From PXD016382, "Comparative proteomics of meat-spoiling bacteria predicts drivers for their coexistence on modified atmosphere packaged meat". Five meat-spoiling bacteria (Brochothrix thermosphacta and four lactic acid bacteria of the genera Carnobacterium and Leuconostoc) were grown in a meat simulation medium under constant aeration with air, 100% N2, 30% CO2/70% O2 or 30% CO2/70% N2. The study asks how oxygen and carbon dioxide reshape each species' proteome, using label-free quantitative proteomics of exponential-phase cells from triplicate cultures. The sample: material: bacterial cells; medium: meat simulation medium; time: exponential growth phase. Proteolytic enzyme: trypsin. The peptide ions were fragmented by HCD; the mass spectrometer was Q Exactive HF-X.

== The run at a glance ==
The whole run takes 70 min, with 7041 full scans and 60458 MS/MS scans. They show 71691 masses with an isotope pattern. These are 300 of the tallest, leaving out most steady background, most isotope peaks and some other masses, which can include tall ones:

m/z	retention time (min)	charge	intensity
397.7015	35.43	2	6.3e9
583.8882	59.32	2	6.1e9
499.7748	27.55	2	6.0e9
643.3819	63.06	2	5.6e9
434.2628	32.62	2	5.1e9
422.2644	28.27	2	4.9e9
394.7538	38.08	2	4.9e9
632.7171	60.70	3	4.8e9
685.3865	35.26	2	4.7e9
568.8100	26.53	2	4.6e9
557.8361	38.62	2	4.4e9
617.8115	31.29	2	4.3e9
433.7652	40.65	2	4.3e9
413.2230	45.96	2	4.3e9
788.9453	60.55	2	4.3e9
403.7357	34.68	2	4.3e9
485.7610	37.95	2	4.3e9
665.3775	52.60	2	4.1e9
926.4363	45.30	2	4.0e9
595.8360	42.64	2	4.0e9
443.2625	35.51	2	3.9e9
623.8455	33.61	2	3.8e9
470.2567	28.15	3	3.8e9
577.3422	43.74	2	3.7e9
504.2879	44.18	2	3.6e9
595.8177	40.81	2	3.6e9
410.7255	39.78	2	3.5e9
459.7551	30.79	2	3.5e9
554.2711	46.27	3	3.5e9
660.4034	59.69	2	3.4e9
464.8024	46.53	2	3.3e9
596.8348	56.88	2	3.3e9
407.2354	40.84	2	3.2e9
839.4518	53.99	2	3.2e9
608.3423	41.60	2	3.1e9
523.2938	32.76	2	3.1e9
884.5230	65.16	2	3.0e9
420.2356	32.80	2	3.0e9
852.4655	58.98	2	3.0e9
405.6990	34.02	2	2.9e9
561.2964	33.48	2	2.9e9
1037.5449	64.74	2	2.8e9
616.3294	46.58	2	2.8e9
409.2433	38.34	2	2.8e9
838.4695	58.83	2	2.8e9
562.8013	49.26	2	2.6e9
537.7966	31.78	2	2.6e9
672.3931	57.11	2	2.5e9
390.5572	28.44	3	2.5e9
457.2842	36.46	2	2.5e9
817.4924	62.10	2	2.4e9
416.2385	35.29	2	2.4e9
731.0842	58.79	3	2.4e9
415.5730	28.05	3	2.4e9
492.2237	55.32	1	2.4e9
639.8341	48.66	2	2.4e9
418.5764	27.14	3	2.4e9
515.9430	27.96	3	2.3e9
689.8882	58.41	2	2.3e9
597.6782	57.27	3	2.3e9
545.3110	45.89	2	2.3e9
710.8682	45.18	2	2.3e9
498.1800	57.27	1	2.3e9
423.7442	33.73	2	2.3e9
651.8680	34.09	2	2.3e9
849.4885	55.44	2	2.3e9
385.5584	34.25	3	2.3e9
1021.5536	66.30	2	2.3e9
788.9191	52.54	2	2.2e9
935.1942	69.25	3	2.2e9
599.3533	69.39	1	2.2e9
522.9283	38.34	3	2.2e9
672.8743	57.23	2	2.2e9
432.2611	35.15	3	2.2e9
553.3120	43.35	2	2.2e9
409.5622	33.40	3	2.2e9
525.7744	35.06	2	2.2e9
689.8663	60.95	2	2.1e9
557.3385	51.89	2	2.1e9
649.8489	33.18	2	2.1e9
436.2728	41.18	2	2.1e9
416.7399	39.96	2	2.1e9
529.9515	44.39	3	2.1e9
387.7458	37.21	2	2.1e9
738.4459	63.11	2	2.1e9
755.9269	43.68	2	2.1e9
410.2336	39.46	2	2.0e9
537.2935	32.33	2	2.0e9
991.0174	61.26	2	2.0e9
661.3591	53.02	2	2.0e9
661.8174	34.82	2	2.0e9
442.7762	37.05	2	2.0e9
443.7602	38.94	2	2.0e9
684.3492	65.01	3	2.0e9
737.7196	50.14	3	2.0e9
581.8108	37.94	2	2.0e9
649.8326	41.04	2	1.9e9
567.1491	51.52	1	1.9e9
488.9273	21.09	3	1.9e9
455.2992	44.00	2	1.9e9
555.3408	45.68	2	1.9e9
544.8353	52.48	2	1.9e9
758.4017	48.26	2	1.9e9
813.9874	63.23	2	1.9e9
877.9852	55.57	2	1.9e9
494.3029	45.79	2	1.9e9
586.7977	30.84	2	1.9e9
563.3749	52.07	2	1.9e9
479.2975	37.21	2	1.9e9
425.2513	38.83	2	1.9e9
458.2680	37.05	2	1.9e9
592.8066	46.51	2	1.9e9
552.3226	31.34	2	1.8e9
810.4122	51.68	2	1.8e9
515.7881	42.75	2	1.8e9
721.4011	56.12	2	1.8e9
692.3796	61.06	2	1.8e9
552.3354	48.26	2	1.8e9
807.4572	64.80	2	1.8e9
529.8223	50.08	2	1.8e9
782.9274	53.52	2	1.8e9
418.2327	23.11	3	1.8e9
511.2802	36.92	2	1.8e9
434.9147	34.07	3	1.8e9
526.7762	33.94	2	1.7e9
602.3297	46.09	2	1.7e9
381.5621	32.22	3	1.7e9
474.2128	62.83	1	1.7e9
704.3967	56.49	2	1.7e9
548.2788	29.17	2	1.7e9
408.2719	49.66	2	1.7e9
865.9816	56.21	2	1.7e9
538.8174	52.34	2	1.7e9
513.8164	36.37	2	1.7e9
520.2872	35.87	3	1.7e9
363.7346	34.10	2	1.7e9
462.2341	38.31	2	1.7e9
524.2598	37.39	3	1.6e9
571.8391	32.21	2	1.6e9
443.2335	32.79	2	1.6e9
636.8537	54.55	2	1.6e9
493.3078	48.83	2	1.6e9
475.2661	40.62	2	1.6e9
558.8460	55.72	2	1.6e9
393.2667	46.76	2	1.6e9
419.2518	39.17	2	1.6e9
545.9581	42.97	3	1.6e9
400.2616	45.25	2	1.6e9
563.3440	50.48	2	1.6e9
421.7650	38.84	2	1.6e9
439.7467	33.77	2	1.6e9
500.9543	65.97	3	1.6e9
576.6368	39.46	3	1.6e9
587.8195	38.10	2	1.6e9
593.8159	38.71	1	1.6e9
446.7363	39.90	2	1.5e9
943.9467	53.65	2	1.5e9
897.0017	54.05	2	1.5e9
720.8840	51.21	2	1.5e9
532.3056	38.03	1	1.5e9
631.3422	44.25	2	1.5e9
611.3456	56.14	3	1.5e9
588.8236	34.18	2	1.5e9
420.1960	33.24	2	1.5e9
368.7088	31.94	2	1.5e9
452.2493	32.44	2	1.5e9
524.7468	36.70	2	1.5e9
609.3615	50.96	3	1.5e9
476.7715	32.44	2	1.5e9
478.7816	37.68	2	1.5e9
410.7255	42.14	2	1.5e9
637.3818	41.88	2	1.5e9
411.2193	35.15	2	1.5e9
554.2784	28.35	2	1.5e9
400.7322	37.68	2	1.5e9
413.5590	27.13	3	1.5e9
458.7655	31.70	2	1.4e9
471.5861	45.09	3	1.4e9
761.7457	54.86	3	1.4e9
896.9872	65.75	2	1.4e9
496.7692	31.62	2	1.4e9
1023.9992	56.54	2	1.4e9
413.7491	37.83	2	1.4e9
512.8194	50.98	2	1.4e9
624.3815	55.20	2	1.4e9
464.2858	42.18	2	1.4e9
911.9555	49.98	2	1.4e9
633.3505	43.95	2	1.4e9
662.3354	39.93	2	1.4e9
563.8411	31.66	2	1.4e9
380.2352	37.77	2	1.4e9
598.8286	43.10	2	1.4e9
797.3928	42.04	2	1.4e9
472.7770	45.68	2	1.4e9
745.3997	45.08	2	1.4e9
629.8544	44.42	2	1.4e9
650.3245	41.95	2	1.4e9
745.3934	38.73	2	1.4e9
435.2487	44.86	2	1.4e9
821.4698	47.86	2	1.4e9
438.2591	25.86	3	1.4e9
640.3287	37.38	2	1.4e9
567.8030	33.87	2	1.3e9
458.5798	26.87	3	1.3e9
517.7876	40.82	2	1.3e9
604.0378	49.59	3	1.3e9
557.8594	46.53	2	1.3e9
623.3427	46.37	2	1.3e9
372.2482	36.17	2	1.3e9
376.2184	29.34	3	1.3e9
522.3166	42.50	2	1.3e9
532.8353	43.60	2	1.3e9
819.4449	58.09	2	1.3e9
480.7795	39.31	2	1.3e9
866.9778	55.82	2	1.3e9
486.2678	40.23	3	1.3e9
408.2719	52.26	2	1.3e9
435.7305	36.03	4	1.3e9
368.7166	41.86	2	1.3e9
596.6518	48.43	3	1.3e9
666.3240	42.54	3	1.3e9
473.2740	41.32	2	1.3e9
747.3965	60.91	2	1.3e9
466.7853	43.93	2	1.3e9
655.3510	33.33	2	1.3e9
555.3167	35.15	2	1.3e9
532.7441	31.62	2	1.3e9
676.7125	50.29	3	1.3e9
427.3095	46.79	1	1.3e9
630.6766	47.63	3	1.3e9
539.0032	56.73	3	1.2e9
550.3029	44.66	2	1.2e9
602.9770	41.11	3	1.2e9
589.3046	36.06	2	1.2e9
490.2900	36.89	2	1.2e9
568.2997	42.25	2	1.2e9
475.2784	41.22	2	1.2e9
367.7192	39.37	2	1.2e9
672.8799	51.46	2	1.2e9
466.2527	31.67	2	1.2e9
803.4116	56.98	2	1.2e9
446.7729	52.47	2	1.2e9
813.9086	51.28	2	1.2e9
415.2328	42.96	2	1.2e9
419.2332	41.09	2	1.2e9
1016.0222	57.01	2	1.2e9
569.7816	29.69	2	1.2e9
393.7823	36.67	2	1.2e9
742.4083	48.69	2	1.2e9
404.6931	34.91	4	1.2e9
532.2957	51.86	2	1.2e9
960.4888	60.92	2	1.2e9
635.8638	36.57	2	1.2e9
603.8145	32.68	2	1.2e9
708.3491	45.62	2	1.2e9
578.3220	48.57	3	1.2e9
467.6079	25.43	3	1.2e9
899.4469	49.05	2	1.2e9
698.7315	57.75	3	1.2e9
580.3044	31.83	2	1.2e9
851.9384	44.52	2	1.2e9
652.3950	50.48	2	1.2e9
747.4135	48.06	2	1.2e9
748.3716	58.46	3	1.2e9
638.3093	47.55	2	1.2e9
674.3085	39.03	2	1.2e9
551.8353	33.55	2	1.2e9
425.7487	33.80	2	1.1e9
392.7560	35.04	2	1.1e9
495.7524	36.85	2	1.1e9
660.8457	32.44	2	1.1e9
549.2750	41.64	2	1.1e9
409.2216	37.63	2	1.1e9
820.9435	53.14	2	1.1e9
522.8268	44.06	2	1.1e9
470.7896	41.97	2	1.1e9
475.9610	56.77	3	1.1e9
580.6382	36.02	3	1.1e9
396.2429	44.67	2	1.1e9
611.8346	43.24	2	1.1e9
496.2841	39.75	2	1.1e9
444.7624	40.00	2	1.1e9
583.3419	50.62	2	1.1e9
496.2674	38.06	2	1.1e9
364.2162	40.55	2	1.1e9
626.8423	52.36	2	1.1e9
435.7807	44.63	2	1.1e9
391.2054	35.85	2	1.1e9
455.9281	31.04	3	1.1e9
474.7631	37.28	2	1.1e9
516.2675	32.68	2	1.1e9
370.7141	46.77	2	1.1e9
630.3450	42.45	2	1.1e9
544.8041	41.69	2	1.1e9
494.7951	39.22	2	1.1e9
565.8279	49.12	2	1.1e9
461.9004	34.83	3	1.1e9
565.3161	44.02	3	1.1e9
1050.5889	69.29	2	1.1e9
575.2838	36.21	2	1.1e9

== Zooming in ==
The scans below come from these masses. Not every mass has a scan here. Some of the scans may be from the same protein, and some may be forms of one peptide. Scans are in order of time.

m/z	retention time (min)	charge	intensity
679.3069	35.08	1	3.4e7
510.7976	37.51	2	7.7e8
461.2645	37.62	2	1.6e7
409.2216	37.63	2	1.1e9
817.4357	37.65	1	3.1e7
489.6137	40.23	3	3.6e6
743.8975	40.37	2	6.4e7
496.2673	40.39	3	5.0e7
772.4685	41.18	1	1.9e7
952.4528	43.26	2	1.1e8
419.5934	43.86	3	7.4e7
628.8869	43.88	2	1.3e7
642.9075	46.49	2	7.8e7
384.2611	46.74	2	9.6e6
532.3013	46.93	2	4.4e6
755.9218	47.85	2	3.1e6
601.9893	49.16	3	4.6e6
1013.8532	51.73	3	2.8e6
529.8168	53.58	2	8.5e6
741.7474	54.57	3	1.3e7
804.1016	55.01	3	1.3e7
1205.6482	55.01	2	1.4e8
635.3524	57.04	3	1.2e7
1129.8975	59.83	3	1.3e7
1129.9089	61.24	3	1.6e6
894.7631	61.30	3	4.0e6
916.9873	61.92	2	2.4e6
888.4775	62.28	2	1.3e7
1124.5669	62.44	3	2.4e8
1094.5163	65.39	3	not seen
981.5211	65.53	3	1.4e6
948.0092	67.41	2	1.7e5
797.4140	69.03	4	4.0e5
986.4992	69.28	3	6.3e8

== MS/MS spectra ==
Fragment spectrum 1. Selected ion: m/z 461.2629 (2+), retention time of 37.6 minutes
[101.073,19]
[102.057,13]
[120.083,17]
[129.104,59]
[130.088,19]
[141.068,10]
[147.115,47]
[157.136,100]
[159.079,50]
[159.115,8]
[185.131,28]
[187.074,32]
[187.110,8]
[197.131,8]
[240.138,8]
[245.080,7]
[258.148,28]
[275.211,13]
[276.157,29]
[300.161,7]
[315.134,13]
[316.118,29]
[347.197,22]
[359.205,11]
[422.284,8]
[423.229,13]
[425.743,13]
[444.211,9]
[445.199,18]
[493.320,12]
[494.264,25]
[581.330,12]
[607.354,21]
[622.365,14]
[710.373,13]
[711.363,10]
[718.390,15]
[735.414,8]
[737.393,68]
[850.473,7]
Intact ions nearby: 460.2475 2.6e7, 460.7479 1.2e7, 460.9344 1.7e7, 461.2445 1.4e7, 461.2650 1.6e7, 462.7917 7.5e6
Peaks accounted for:
ion	m/z
y1	147.115
y2	275.211
y3	422.284
y4	493.320
y5	622.365
y6	737.393
y7	850.473
y7^2	425.743
b2	185.131
b3	300.161
y1-18	129.104
y1-17	130.088
a2	157.136
internal DE	245.080
internal DEA	316.118
imm E	102.057
imm F	120.083
Peptide call: ALDEAFKK
Probability: 0.99
Alternatives: nothing close
Protein: Trigger factor (tig, A0A1D2L5E3)

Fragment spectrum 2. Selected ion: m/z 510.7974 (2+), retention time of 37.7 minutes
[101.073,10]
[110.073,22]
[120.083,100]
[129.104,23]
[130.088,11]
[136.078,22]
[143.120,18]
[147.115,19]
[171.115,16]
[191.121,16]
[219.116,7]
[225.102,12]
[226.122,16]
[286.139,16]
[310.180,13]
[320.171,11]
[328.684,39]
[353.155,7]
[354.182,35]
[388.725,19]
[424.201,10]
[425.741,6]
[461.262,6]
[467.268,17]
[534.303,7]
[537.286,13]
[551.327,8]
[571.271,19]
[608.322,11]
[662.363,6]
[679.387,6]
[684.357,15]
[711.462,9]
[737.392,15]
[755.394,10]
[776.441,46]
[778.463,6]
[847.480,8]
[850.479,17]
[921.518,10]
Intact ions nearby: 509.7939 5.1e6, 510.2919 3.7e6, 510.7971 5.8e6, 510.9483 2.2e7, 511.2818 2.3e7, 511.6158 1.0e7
Relative to scan 1, the neutral mass is about 99.07 Da heavier. The peaks in common include that scan's y1, y6, y7 and y7^2.
Peaks accounted for:
ion	m/z
y1	147.115
y6	737.392
y7	850.479
y7^2	425.741
y8	921.518
y8^2	461.262
b2	171.115
y1-18	129.104
y1-17	130.088
a2	143.120
imm F	120.083
Peptide call: VALDEAFKK
Probability: 0.98
Alternatives: nothing close
Protein: Trigger factor (tig, A0A1D2L5E3)
Probably mixed in: FASHQLAPQQIYK, 3+, precursor 510.95. Ions: b2 219.116, y2 310.180, y4 551.327, b5 571.271, y5 679.387, b6 684.357, b7 755.394, y6 776.441, y7 847.480

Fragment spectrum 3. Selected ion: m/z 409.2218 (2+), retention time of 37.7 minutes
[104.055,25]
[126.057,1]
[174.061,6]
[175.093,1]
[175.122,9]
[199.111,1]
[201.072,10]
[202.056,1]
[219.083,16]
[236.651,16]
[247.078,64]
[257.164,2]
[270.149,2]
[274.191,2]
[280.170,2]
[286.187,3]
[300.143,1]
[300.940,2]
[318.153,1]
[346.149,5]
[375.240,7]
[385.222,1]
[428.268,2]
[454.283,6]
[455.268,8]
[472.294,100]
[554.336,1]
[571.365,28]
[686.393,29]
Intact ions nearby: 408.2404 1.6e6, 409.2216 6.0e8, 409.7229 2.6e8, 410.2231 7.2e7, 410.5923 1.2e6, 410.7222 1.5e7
Peaks accounted for:
ion	m/z
y1	175.122
y2	274.191
y3	375.240
y4	472.294
y4^2	236.651
y5	571.365
y5^2	286.187
y6	686.393
b2	247.078
b3	346.149
y2-17	257.164
y4-18	454.283
y4-17	455.268
y5-17	554.336
a2	219.083
a3	318.153
internal PT	199.111
imm M	104.055
Peptide call: MDVPTVR
Probability: 0.99
Alternatives: nothing close
Protein: Trigger factor (tig, A0A1D2L5E3)

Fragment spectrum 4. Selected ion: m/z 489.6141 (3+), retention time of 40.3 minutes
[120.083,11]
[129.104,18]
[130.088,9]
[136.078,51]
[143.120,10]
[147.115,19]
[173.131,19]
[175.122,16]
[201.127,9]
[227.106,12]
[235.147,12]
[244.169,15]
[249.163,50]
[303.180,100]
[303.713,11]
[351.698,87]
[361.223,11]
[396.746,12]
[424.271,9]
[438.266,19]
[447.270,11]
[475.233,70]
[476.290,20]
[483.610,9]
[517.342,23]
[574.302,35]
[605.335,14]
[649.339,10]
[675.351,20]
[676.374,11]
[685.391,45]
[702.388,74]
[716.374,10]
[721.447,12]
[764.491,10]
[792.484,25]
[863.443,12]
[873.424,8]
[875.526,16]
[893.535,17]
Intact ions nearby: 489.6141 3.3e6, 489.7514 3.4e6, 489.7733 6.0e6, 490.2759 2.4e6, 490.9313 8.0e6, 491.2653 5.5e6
Peaks accounted for:
ion	m/z
y1	175.122
y2	303.180
y4	475.233
y5	574.302
y10^2	605.335
b7	893.535
b7^2	447.270
b7-18	875.526
b7-18^2	438.266
precursor-18^3	483.610
imm F	120.083
imm Y	136.078
Peptide call: KELVIFYVGDQR
Probability: 0.80
Alternatives: nothing close
Protein: Accessory regulator AgrC (RAK27_14810, A0AAW9K5C7, Carnobacterium maltaromaticum), if the peptide is right

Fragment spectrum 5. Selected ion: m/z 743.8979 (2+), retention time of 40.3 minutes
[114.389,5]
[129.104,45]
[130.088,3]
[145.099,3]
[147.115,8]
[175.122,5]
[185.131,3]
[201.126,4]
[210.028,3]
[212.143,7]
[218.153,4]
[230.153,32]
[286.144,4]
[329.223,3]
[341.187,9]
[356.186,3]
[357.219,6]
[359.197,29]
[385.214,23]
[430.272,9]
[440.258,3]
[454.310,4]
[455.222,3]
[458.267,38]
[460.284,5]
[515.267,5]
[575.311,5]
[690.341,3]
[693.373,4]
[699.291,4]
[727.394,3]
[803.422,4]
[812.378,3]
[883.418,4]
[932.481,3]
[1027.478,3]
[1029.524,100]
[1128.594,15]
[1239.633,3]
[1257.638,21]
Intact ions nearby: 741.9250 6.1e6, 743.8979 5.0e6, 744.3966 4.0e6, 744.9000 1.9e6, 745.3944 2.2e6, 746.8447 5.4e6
Peaks accounted for:
ion	m/z
y1	147.115
y2	218.153
y4	460.284
y5	575.311
y6	690.341
y7	803.422
y9	1029.524
y9^2	515.267
y10	1128.594
y11	1257.638
y12^2	693.373
b2	230.153
b3	359.197
b4	458.267
y1-18	129.104
y1-17	130.088
y2-17	201.126
y11-18	1239.633
b2-18	212.143
b3-18	341.187
b4-18	440.258
a4	430.272
internal LA	185.131
internal KEV	357.219
internal EVPE	455.222
internal PELDDE	699.291
Peptide call: TKEVPELDDELAK
Probability: 0.99
Alternatives: nothing close
Protein: Trigger factor (tig, A0A1D2L5E3)

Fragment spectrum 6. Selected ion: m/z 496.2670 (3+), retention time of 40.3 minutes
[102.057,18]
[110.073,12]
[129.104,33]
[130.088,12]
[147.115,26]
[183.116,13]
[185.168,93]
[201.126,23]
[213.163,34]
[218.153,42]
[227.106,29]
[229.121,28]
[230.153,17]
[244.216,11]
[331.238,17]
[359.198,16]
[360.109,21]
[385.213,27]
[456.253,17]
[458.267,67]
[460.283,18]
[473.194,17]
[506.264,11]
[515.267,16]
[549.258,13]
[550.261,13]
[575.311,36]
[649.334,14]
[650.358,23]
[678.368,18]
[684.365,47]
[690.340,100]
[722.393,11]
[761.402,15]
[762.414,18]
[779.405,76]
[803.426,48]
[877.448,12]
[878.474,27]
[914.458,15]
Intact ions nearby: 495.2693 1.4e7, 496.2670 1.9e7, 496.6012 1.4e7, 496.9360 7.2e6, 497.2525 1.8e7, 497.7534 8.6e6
Same neutral mass as scan 5, at another charge and at about the same time. Recurring here: that scan's b4, y1, y2, y4, y5, y6, y7 and y9^2.
Peaks accounted for:
ion	m/z
y1	147.115
y2	218.153
y3	331.238
y4	460.283
y5	575.311
y6	690.340
y7	803.426
y9^2	515.267
b2	230.153
b3	359.198
b4	458.267
b6	684.365
y1-18	129.104
y1-17	130.088
y2-17	201.126
y8-18	914.458
y9-18^2	506.264
internal PE	227.106
internal EV	229.121
internal DDE	360.109
internal ELDD	473.194
imm E	102.057
Peptide call: TKEVPELDDELAK
Probability: 0.99
Alternatives: nothing close
Protein: Trigger factor (tig, A0A1D2L5E3)

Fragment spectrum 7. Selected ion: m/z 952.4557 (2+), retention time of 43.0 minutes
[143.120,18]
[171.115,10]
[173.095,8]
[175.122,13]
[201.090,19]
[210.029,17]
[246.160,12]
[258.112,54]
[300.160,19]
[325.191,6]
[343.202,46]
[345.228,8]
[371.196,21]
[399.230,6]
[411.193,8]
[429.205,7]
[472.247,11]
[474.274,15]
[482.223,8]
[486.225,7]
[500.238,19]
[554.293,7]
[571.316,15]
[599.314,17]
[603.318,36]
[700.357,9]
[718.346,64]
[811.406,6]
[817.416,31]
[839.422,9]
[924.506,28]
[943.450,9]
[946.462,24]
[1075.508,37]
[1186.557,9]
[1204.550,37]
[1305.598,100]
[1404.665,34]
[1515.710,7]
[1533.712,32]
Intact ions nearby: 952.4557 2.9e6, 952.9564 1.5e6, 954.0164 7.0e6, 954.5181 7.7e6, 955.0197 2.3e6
Peaks accounted for:
ion	m/z
y1	175.122
y2	246.160
y3	345.228
y4	474.274
y5	603.318
y6	718.346
y7	817.416
y8	946.462
y9	1075.508
y10	1204.550
y11	1305.598
y12	1404.665
y13	1533.712
b2	201.090
b3	258.112
b4	371.196
b5	500.238
b6	599.314
b7	700.357
b11	1186.557
y13-18	1515.710
a2	173.095
a4	343.202
a5	472.247
a6	571.316
precursor-18^2	943.450
internal GI-28	143.120
internal GI	171.115
internal EGI	300.160
internal GIEV	399.230
internal EGIE	429.205
Peptide call: AEGIEVTEEEVN(+0.98)EEVAR
Probability: 0.99
Alternatives: nothing close
Protein: Trigger factor (tig, A0A1D2L5E3)

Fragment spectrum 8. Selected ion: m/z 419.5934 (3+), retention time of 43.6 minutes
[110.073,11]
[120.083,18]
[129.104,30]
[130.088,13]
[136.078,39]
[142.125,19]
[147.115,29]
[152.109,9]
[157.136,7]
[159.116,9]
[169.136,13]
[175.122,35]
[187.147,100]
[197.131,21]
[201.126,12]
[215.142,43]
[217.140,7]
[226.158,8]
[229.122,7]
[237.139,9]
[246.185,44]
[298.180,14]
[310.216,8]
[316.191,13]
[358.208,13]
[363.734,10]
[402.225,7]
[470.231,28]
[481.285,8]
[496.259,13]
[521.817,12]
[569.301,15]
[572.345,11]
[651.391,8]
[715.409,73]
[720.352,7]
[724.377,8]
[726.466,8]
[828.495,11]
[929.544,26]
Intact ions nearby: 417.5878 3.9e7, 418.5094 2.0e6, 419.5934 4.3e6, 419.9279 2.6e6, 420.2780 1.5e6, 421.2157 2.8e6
Peaks accounted for:
ion	m/z
y1	147.115
y2	246.185
y6	715.409
y6^2	358.208
y7	828.495
y8	929.544
y9^2	521.817
y10^2	572.345
b2	215.142
y1-18	129.104
y1-17	130.088
b2-18	197.131
b3-18	310.216
a2	187.147
internal PK	226.158
internal TIT-18	298.180
internal TIT	316.191
internal PKED	470.231
internal PKEDV	569.301
Peptide call: LTITIPKEDVK
Probability: 0.99
Alternatives: nothing close
Protein: Trigger factor (tig, A0A1D2L5E3)

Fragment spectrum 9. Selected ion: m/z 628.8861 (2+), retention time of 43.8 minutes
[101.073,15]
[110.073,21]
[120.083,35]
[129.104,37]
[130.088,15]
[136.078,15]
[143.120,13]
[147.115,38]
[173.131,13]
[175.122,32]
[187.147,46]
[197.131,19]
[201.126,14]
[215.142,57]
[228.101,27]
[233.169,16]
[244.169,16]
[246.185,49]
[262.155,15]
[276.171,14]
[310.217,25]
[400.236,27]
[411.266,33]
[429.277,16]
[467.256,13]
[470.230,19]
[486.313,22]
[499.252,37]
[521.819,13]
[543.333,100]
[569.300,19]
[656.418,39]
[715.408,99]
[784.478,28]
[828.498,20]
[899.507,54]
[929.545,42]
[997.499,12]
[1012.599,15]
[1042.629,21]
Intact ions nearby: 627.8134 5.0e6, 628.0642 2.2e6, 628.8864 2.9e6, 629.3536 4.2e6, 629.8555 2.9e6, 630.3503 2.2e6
Same neutral mass as scan 8, in a different charge state and at about the same time. Recurring here: scan 8's b2, y1, y2, y6, y7, y8 and y9^2.
Peaks accounted for:
ion	m/z
y1	147.115
y2	246.185
y6	715.408
y7	828.498
y8	929.545
y9	1042.629
y9^2	521.819
b2	215.142
b4	429.277
y1-18	129.104
y1-17	130.088
b2-18	197.131
b3-18	310.217
b4-18	411.266
a2	187.147
internal PKED	470.230
internal PKEDV	569.300
Peptide call: LTITIPKEDVK
Probability: 0.99
Alternatives: nothing close
Protein: Trigger factor (tig, A0A1D2L5E3)

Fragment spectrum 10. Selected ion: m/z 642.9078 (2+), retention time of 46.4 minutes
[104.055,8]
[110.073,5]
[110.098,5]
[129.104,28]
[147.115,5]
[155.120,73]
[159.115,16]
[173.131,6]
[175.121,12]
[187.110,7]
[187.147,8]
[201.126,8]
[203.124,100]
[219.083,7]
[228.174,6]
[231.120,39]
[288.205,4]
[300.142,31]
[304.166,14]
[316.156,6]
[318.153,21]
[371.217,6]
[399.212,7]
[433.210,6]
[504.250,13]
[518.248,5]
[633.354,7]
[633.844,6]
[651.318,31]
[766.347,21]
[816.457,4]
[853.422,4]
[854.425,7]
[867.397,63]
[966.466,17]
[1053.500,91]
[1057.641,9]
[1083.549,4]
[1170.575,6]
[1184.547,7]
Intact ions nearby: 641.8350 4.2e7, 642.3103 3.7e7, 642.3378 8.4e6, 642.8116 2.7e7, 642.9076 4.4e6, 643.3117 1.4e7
Peaks accounted for:
ion	m/z
y1	147.115
y10	1057.641
b2	228.174
y2-17	201.126
Peptide call: VKTNLVLDAIAK
Probability: 0.60
Alternatives: nothing close
Protein: Trigger factor (tig, A0A1D2L5E3), if the peptide is right

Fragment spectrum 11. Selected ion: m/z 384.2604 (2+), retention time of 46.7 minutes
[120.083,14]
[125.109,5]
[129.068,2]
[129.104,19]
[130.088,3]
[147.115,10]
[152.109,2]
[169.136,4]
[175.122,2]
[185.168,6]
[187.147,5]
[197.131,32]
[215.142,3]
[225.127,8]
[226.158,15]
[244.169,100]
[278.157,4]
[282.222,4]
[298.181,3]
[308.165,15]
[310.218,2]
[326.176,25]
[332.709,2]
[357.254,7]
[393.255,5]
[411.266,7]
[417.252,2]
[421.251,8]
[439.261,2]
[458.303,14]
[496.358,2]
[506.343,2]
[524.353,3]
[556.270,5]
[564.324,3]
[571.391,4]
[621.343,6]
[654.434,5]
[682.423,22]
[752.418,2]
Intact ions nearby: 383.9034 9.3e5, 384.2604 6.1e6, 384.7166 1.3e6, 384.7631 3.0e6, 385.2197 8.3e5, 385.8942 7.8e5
Peaks accounted for:
ion	m/z
y1	147.115
y2	244.169
y3	357.254
y4	458.303
y5	571.391
y6	654.434
b2	197.131
b3	310.218
b4	411.266
b5	524.353
y1-18	129.104
y1-17	130.088
y2-18	226.158
b4-18	393.255
b5-18	506.343
a2	169.136
a3	282.222
a5	496.358
internal IT-28	187.147
internal IT	215.142
internal T(-18.01)IT	298.181
Peptide call: LT(-18.01)ITIPK
Probability: 0.90
Alternatives: nothing close
Protein: Trigger factor (tig, A0A1D2L5E3)

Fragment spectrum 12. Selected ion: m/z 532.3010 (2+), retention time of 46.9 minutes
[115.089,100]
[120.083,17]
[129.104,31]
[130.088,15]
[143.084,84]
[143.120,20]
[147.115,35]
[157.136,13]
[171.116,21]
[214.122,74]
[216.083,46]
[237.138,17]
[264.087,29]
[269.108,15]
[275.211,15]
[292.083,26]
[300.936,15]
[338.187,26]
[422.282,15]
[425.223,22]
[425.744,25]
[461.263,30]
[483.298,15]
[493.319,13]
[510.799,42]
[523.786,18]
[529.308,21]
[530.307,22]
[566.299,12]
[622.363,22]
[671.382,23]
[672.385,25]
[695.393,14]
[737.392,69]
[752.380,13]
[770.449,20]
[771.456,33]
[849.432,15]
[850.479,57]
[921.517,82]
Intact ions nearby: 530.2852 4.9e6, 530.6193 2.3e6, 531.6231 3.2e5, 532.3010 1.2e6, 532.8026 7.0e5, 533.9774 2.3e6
Compared with scan 2, this peptide measures about 43.01 Da heavier. The peaks in common include that scan's y1, y6, y7, y7^2, y8 and y8^2. Moved by the same mass: that scan's b2 to 214.122.
Peaks accounted for:
ion	m/z
y1	147.115
y2	275.211
y3	422.282
y4	493.319
y5	622.363
y6	737.392
y7	850.479
y7^2	425.744
y8	921.517
y8^2	461.263
b1	143.084
b2	214.122
y1-18	129.104
y1-17	130.088
a1	115.089
precursor-17^2	523.786
imm F	120.083
Peptide call: (+43.01)-VALDEAFKK
Probability: 0.85
Alternatives: nothing close
Protein: Trigger factor (tig, A0A1D2L5E3)

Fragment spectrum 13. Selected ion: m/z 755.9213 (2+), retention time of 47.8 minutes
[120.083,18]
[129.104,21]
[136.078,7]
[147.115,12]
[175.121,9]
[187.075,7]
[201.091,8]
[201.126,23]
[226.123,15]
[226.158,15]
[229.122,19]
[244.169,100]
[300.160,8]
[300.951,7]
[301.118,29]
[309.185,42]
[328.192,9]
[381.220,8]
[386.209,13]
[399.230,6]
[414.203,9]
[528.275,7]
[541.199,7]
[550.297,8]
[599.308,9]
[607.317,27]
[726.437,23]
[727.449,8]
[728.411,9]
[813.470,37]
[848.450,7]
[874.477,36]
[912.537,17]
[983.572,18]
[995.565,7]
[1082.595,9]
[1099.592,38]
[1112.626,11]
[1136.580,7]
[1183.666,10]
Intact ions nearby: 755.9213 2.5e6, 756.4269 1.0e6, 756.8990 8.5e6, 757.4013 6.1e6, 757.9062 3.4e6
Peaks accounted for:
ion	m/z
y1	175.121
y8	726.437
y9	813.470
y10	912.537
y11	983.572
y12	1112.626
y13	1183.666
b2	229.122
b3	328.192
b4	399.230
b5	528.275
b6	599.308
b4-18	381.220
a2	201.126
internal VAE	300.160
Peptide call: EVVAEAVSPAAAAAVR
Probability: 0.90
Alternatives: nothing close
Protein: Triosephosphate isomerase (tpiA, A0A1D2K0X9)

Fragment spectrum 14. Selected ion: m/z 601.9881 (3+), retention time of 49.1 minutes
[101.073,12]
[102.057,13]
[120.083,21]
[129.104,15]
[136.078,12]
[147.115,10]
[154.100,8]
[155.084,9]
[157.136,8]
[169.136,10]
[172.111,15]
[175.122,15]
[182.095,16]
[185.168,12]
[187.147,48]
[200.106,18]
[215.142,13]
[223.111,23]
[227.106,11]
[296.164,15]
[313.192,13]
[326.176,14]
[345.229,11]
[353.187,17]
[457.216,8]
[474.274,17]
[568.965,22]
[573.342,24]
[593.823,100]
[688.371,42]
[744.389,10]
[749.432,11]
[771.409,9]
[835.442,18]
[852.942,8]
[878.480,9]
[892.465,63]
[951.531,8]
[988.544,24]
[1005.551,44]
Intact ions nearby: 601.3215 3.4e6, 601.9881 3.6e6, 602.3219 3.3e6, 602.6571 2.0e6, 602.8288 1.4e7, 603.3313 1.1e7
Peaks accounted for:
ion	m/z
y1	147.115
y6	749.432
y7	878.480
y14^2	852.942
y14^3	568.965
b3	326.176
y1-18	129.104
a2	169.136
imm Q	101.073
imm E	102.057
Peptide call: VPEVMIEQETEMLKK
Probability: 0.90
Alternatives: nothing close
Protein: Trigger factor (tig, A0A1D2L5E3)

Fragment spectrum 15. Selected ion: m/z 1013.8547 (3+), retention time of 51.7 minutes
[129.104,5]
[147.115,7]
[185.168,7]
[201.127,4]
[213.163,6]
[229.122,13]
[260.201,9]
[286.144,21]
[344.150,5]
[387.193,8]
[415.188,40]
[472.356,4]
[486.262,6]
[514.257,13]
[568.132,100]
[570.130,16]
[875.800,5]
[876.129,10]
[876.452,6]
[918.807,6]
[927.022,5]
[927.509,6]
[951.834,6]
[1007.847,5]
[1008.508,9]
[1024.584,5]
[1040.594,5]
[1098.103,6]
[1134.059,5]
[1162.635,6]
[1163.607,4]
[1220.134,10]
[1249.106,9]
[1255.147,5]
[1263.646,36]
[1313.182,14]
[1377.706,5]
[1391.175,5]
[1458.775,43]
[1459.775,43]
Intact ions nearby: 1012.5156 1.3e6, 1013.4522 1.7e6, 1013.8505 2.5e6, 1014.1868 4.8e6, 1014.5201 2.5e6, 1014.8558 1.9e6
Peaks accounted for:
ion	m/z
y1	147.115
y2	260.201
y4	472.356
y9	1024.584
y16^2	927.022
y19^2	1098.103
y21^2	1220.134
y22^2	1263.646
y23^2	1313.182
y24^2	1377.706
y24^3	918.807
y25^3	951.834
b3	286.144
b4	415.188
b5	514.257
y1-18	129.104
y22-17^2	1255.147
a4	387.193
a5	486.262
precursor-18^3	1007.847
internal DVE	344.150
Peptide call: ADVEVSDEDVQHELAHLQSHQAELVLK
Probability: 0.90
Alternatives: nothing close
Protein: Trigger factor (tig, A0A1D2L5E3)

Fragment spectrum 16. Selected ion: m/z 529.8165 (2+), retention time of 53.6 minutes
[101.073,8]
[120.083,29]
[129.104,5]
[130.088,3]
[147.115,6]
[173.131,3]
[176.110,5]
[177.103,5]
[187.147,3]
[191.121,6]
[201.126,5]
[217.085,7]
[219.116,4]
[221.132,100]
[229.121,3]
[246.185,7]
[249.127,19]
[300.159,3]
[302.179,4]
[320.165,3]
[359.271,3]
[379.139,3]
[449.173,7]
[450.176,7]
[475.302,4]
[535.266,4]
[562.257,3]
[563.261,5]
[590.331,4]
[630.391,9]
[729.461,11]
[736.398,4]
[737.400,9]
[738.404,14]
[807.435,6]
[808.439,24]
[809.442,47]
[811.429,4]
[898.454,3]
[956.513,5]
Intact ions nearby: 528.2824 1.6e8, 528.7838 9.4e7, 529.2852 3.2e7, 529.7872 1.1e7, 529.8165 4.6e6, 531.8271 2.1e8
Peaks accounted for:
ion	m/z
y1	147.115
y6	630.391
y7	729.461
b2	217.085
y1-17	130.088
y2-17	201.126
Peptide call: TN(+0.98)LVLDAIAK
Probability: 0.55
Alternatives: nothing close
Protein: Trigger factor (tig, A0A1D2L5E3), if the peptide is right

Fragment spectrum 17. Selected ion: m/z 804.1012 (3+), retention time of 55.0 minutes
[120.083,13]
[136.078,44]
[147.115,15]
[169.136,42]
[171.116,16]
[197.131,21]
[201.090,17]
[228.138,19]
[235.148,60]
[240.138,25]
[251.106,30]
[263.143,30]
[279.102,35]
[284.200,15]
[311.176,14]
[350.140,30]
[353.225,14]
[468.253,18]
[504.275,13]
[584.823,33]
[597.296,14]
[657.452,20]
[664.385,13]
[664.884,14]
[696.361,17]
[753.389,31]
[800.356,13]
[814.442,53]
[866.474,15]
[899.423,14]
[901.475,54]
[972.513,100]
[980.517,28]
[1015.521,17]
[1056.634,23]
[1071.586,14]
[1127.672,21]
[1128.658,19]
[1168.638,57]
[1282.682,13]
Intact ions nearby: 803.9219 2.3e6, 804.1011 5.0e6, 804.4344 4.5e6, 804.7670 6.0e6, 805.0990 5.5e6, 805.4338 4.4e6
Peaks accounted for:
ion	m/z
y1	147.115
y4	504.275
y7	814.442
y8	901.475
y9	972.513
y10	1071.586
y11	1168.638
y11^2	584.823
y12	1282.682
b2	263.143
b10	1015.521
a2	235.148
internal PV-28	169.136
internal GI	171.116
internal PV	197.131
internal IN	228.138
internal PAA	240.138
internal NPV	311.176
internal PAAI	353.225
internal PAAID	468.253
internal PAAIDE	597.296
imm Y	136.078
Peptide call: VYPAAIDEVGINPVASPNVDIEK
Probability: 0.90
Alternatives: nothing close
Protein: Trigger factor (tig, A0A1D2L5E3)

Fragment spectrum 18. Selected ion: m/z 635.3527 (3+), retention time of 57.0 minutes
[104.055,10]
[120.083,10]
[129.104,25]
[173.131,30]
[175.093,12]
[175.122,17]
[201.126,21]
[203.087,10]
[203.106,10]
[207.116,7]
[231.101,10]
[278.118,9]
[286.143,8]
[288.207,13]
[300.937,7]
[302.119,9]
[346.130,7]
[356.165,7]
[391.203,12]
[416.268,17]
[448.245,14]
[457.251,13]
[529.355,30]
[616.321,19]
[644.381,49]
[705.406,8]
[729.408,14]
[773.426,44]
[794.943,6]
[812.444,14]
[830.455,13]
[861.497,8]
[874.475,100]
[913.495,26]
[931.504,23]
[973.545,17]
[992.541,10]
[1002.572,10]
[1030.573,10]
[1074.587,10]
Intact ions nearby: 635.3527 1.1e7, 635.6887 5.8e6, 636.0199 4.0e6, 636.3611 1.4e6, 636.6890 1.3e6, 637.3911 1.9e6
Peaks accounted for:
ion	m/z
y8	1002.572
y14^2	794.943
b2	203.087
a2	175.093
imm M	104.055
Peptide call: MALGDLTTVTEDLQIRK
Probability: 0.60
Alternatives: nothing close
Protein: Trigger factor (tig, A0A1D2L5E3), if the peptide is right

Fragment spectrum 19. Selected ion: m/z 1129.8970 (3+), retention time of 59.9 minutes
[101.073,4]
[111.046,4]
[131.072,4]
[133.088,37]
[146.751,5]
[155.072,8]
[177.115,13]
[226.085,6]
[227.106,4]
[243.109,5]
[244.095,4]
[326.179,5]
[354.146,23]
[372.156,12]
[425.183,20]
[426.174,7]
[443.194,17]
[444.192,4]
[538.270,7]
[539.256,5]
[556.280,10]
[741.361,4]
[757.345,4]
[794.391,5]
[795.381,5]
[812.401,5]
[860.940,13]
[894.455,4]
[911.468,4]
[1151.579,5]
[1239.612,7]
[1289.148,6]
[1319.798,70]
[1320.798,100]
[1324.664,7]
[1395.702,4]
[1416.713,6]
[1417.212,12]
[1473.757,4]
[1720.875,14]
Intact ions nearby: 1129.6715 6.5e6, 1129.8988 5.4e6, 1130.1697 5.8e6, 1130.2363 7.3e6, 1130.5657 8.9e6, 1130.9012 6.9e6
Peaks accounted for:
ion	m/z
y9	1151.579
y11	1395.702
y14	1720.875
y14^2	860.940
y25^2	1416.713
b2	244.095
b3	372.156
b4	443.194
b5	556.280
b7	741.361
b8	812.401
b9	911.468
b2-18	226.085
b3-18	354.146
b4-18	425.183
b5-18	538.270
b5-17	539.256
b8-18	794.391
b8-17	795.381
imm Q	101.073
y25^2 iso1	1417.212
Peptide call: ENQALGQAVENAEVDVPEVMIEQETEM(+15.99)LKK
Probability: 0.85
Alternatives: nothing close
Protein: Trigger factor (tig, A0A1D2L5E3)

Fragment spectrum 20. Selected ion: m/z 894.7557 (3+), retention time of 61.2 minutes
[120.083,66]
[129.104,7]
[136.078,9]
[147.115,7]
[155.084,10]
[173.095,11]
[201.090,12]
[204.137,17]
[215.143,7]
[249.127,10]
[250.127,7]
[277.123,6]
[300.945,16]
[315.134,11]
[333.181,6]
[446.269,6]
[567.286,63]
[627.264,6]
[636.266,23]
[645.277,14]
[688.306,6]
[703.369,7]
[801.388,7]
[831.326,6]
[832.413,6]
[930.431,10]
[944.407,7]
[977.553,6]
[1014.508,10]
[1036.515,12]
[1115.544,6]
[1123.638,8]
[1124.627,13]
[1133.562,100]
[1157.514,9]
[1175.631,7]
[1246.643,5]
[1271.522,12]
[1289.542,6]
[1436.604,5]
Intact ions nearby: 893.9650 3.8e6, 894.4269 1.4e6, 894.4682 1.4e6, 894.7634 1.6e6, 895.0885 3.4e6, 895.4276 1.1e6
Peaks accounted for:
ion	m/z
y1	147.115
y2	204.137
y3	333.181
y4	446.269
y6	703.369
y7	832.413
y9	1036.515
y10	1133.562
y10^2	567.286
y11	1246.643
b2	201.090
b3	315.134
b7	831.326
b8	944.407
b12	1289.542
b13	1436.604
y1-18	129.104
y10-18	1115.544
b12-18	1271.522
a2	173.095
internal PG	155.084
internal FE-28	249.127
internal FE	277.123
internal PGFEEQ	688.306
imm F	120.083
imm Y	136.078
Peptide call: AENYSLELGSNSFIPGFEEQLEGK with an aluminium ion in place of three protons (+23.958 Da) (unlocalised)
Probability: 0.90
Alternatives: nothing close
Protein: Trigger factor (tig, A0A1D2L5E3)

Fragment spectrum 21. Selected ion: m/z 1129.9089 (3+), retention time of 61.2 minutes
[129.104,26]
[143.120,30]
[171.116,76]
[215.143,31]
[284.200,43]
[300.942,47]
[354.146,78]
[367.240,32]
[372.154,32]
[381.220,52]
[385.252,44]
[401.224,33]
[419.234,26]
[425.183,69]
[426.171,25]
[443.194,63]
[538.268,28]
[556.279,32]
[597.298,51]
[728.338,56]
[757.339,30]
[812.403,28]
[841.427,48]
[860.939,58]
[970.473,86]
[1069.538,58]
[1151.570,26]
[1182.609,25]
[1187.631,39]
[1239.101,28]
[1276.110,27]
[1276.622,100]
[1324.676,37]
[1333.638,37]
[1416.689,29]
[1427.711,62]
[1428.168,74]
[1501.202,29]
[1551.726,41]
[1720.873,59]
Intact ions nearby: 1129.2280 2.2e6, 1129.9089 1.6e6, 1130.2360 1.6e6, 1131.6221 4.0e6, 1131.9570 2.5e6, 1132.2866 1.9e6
Same precursor as scan 19. Shared peaks include scan 19's b3, b4, b5, b8, y9, y14, y14^2 and y25^2.
Peaks accounted for:
ion	m/z
y9	1151.570
y14	1720.873
y14^2	860.939
y21^2	1239.101
y25^2	1416.689
b3	372.154
b4	443.194
b5	556.279
b8	812.403
y1-18	129.104
b3-18	354.146
b4-18	425.183
b4-17	426.171
b5-18	538.268
b15-17	1551.726
Peptide call: ENQALGQAVENAEVDVPEVMIEQETEM(+15.99)LKK
Probability: 0.55
Alternatives: nothing close
Protein: Trigger factor (tig, A0A1D2L5E3), if the peptide is right

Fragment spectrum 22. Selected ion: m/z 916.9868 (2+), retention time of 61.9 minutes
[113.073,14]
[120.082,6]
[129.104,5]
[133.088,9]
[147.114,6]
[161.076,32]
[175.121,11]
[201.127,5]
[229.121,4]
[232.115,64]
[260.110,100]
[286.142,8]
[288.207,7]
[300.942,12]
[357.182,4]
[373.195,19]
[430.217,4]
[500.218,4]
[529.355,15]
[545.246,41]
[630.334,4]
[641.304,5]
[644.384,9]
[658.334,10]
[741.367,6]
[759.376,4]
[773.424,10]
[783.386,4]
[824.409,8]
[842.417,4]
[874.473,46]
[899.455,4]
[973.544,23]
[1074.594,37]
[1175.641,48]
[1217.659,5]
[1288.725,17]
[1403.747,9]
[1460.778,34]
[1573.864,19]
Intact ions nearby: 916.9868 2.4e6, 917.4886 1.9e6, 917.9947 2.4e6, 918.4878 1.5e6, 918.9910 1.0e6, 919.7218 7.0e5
Peaks accounted for:
ion	m/z
y1	175.121
y2	288.207
y4	529.355
y5	644.384
y6	773.424
y7	874.473
y8	973.544
y9	1074.594
y10	1175.641
y11	1288.725
y12	1403.747
y13	1460.778
y14	1573.864
b2	260.110
b3	373.195
b4	430.217
b5	545.246
b6	658.334
b7	759.376
b7-18	741.367
b8-18	842.417
a1	161.076
a2	232.115
a6	630.334
internal TV	201.127
internal DL	229.121
internal LGD	286.142
internal DLQ	357.182
Peptide call: (+57.02)-MALGDLTTVTEDLQIR
Probability: 0.70
Alternatives: nothing close
Protein: Trigger factor (tig, A0A1D2L5E3), if the peptide is right

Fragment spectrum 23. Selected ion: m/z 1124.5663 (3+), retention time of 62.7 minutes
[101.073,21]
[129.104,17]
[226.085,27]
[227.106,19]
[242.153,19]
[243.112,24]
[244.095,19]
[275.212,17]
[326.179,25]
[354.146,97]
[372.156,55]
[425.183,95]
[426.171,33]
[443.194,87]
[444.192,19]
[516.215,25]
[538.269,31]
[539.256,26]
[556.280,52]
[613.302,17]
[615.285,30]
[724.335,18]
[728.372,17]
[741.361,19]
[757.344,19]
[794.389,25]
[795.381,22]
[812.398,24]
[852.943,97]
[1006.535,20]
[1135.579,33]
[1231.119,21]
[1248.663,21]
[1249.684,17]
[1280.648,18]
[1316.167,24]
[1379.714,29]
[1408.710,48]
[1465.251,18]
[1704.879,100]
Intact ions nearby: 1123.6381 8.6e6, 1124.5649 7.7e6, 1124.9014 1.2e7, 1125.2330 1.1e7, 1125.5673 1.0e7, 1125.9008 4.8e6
Relative to scan 19, the neutral mass is about 15.99 Da lighter. Shared peaks include that scan's b2, b3, b4, b5, b7 and b8. Moved by the same mass, divided by the ion's charge: scan 19's y9 to 1135.579, y11 to 1379.714, y14 to 1704.879, y14^2 to 852.943, y25^2 to 1408.710.
Peaks accounted for:
ion	m/z
y2	275.212
y8	1006.535
y9	1135.579
y10	1248.663
y11	1379.714
y14	1704.879
y14^2	852.943
y21^2	1231.119
y22^2	1280.648
y23^2	1316.167
y25^2	1408.710
y26^2	1465.251
b2	244.095
b3	372.156
b4	443.194
b5	556.280
b6	613.302
b7	741.361
b8	812.398
y1-18	129.104
b2-18	226.085
b3-18	354.146
b4-18	425.183
b4-17	426.171
b5-18	538.269
b5-17	539.256
b7-17	724.335
b8-18	794.389
b8-17	795.381
internal PE	227.106
internal ALG	242.153
internal NQ	243.112
imm Q	101.073
Peptide call: ENQALGQAVENAEVDVPEVMIEQETEMLKK
Probability: 0.90
Alternatives: nothing close
Protein: Trigger factor (tig, A0A1D2L5E3)

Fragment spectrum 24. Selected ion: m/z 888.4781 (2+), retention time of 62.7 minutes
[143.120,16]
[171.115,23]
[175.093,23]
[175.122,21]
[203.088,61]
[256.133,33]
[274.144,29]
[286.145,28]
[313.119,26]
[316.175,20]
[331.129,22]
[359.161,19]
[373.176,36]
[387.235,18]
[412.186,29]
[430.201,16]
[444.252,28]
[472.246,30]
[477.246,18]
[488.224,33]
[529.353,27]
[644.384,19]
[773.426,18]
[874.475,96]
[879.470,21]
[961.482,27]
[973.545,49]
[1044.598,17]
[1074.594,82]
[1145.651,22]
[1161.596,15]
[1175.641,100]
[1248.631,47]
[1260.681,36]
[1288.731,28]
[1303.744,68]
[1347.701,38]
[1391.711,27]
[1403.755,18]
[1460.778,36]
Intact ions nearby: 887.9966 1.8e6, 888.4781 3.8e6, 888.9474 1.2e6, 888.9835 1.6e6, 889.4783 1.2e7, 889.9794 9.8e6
Peaks accounted for:
ion	m/z
y1	175.122
y4	529.353
y5	644.384
y6	773.426
y7	874.475
y8	973.545
y9	1074.594
y10	1175.641
y11	1288.731
y12	1403.755
y13	1460.778
b2	203.088
b3	316.175
b5	488.224
a2	175.093
precursor-18^2	879.470
internal LG-28	143.120
internal LG	171.115
internal LGD	286.145
Peptide call: MALGDLTTVTEDLQIR
Probability: 0.99
Alternatives: nothing close
Protein: Trigger factor (tig, A0A1D2L5E3)

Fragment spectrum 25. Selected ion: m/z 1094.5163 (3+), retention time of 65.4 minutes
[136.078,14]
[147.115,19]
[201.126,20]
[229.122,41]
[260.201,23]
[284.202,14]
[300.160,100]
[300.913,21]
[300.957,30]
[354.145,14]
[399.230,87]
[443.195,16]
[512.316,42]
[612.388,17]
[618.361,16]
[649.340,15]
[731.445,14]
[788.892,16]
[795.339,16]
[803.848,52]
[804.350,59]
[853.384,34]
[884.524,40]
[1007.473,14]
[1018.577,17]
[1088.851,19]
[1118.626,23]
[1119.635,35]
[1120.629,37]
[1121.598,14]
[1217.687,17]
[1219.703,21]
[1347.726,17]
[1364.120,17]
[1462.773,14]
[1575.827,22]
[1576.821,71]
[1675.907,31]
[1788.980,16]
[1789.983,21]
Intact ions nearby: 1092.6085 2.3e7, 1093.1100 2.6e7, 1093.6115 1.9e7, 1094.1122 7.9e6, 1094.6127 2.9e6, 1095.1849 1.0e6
Peaks accounted for:
ion	m/z
y1	147.115
y2	260.201
y13^2	788.892
b4	443.195
b3-18	354.145
precursor-17^3	1088.851
Peptide call: ENQALGQAVENAEVDVPEVMIEQETEMLK with a calcium ion in place of two protons (+37.947 Da) (unlocalised)
Probability: 0.40
Alternatives: nothing close
Protein: Trigger factor (tig, A0A1D2L5E3), if the peptide is right

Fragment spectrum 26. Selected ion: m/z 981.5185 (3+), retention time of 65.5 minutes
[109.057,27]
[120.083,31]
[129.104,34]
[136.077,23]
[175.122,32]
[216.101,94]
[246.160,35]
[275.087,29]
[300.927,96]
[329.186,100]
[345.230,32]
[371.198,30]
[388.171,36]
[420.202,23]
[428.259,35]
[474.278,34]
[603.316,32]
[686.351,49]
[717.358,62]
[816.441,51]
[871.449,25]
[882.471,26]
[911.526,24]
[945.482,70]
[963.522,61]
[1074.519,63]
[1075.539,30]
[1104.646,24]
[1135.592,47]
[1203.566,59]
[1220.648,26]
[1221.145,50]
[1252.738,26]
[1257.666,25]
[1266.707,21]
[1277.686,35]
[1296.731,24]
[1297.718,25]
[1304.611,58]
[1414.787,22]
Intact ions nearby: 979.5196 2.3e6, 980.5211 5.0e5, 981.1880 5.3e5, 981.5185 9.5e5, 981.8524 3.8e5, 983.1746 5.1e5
Peaks accounted for:
ion	m/z
y1	175.122
y2	246.160
y3	345.230
y4	474.278
y5	603.316
y6	717.358
y7	816.441
y8	945.482
y9	1074.519
y10	1203.566
y11	1304.611
y23^2	1257.666
b2	216.101
b3	329.186
b4	428.259
b9	911.526
b13	1296.731
internal DAIA	371.198
Peptide call: TNLVLDAIAKAEGIEVTEEEVNEEVAR at M+1
Probability: 0.99
Alternatives: nothing close
Protein: Trigger factor (tig, A0A1D2L5E3)

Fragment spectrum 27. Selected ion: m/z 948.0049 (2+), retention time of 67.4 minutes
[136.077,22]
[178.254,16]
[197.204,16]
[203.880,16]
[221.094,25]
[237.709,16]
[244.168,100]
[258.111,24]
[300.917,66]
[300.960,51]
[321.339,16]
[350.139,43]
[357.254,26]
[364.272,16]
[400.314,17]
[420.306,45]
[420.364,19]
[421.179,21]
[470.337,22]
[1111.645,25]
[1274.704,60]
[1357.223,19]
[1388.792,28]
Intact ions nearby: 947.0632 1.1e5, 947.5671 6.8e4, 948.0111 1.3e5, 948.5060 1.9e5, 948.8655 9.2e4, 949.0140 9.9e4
Peaks accounted for:
ion	m/z
y2	244.168
y3	357.254
y4	470.337
y10	1111.645
y11	1274.704
b2	221.094
b3	350.139
b4	421.179
internal GEA	258.111
imm Y	136.077
Peptide call: YGEASLYNDALDILLPK
Probability: 0.99
Alternatives: nothing close
Protein: Trigger factor (tig, A0A1D2L5E3)

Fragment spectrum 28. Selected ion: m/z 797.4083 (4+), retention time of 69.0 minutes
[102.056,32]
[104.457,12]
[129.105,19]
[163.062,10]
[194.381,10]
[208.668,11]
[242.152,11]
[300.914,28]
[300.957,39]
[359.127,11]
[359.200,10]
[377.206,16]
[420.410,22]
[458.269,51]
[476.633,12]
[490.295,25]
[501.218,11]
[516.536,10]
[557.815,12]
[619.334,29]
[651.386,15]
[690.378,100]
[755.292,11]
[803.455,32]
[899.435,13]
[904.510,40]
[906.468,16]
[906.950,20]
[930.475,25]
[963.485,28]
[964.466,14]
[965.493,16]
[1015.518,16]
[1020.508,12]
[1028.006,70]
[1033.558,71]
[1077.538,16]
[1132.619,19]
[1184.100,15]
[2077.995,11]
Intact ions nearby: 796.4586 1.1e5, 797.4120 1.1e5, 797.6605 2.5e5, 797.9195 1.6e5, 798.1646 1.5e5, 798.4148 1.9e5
Peaks accounted for:
ion	m/z
y3	377.206
y4	490.295
y5	619.334
y6	690.378
y7	803.455
y8	904.510
y9	1033.558
y10	1132.619
b3	359.200
b4	458.269
b16^2	906.468
b17^2	963.485
b18^2	1028.006
b19^2	1077.538
y1-18	129.105
y10-18^2	557.815
internal DNE	359.127
imm E	102.056
Peptide call: TKEVPELDDELAKDIDNEVETLAELTEK
Probability: 0.90
Alternatives: nothing close
Protein: Trigger factor (tig, A0A1D2L5E3)

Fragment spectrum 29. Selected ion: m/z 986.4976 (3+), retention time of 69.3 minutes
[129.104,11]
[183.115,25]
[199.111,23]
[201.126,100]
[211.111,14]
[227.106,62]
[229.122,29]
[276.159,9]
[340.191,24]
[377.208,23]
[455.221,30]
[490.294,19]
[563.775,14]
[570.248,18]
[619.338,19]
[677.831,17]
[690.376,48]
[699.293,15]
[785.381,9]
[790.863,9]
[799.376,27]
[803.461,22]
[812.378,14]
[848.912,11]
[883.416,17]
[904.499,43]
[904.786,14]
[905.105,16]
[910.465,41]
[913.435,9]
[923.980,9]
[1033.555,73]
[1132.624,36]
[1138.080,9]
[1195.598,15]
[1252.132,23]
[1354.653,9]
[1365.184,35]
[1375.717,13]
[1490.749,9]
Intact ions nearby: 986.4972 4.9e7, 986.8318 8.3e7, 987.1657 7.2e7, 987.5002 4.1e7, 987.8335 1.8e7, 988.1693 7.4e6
Against scan 28, this peptide measures about 229.13 Da lighter. Recurring here: scan 28's y3, y4, y5, y6, y7, y9 and y10. Shifted by that mass, divided by the ion's charge: that scan's b17^2 to 848.912 (b15^2 here), b18^2 to 913.435 (b16^2 here).
Peaks accounted for:
ion	m/z
y2	276.159
y3	377.208
y4	490.294
y5	619.338
y6	690.376
y7	803.461
y9	1033.555
y10	1132.624
y12	1375.717
y13	1490.749
y16^2	923.980
y20^2	1138.080
y21^2	1195.598
y22^2	1252.132
y24^2	1365.184
y24^3	910.465
b2	229.122
b4	455.221
b12	1354.653
b12^2	677.831
b15^2	848.912
b16^2	913.435
y1-18	129.104
b2-18	211.111
a2	201.126
internal PE-28	199.111
internal PE	227.106
internal PEL	340.191
internal PELDD	570.248
internal PELDDE	699.293
Peptide call: EVPELDDELAKDIDNEVETLAELTEK
Probability: 0.99
Alternatives: nothing close
Protein: Trigger factor (tig, A0A1D2L5E3)

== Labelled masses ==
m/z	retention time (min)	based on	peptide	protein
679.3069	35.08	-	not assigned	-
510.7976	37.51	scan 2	VALDEAFKK	tig
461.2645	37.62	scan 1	ALDEAFKK	tig
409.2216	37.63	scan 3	MDVPTVR	tig
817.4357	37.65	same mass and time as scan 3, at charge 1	MDVPTVR	tig
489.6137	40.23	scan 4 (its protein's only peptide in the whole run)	KELVIFYVGDQR (uncertain)	Accessory regulator AgrC (A0AAW9K5C7), if the peptide is right (rests on one peptide)
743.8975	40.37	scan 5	TKEVPELDDELAK	tig
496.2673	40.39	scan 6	TKEVPELDDELAK	tig
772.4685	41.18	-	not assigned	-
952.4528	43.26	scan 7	AEGIEVTEEEVN(+0.98)EEVAR	tig
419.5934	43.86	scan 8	LTITIPKEDVK	tig
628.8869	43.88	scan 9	LTITIPKEDVK	tig
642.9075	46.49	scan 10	VKTNLVLDAIAK (uncertain)	tig, if the peptide is right
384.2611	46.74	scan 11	LT(-18.01)ITIPK	tig
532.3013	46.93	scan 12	(+43.01)-VALDEAFKK	tig
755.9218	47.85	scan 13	EVVAEAVSPAAAAAVR	tpiA
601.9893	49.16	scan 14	VPEVMIEQETEMLKK	tig
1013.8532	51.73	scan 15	ADVEVSDEDVQHELAHLQSHQAELVLK	tig
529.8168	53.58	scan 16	TN(+0.98)LVLDAIAK (uncertain)	tig, if the peptide is right
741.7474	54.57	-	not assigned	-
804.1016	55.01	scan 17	VYPAAIDEVGINPVASPNVDIEK	tig
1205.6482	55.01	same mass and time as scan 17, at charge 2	VYPAAIDEVGINPVASPNVDIEK	tig
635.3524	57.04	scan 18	MALGDLTTVTEDLQIRK (uncertain)	tig, if the peptide is right
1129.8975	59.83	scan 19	ENQALGQAVENAEVDVPEVMIEQETEM(+15.99)LKK	tig
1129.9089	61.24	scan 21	ENQALGQAVENAEVDVPEVMIEQETEM(+15.99)LKK (uncertain)	tig, if the peptide is right
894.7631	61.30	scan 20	AENYSLELGSNSFIPGFEEQLEGK + an aluminium ion in place of three protons (+23.958 Da) (site open)	tig
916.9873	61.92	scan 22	(+57.02)-MALGDLTTVTEDLQIR (uncertain)	tig, if the peptide is right
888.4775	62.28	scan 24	MALGDLTTVTEDLQIR	tig
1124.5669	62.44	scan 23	ENQALGQAVENAEVDVPEVMIEQETEMLKK	tig
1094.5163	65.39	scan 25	ENQALGQAVENAEVDVPEVMIEQETEMLK + a calcium ion in place of two protons (+37.947 Da) (site open) (only a guess)	tig, if the peptide is right
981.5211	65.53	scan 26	TNLVLDAIAKAEGIEVTEEEVNEEVAR at M+1	tig
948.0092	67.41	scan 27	YGEASLYNDALDILLPK	tig
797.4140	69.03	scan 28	TKEVPELDDELAKDIDNEVETLAELTEK	tig
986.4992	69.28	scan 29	EVPELDDELAKDIDNEVETLAELTEK	tig

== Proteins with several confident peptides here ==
- Scans 1, 2, 3, 5, 6, 7, 8, 9, 11, 12, 14, 15, 17, 19, 20, 23, 24, 26, 27, 28 and 29: 17 peptides of Trigger factor (tig, A0A1D2L5E3). These scans cover residues 15-34, 58-97, 129-155, 183-206, 243-270, 288-317, 358-384 and 391-413 of its 426 residues. Scans 10, 16, 18, 21, 22 and 25 may belong here too.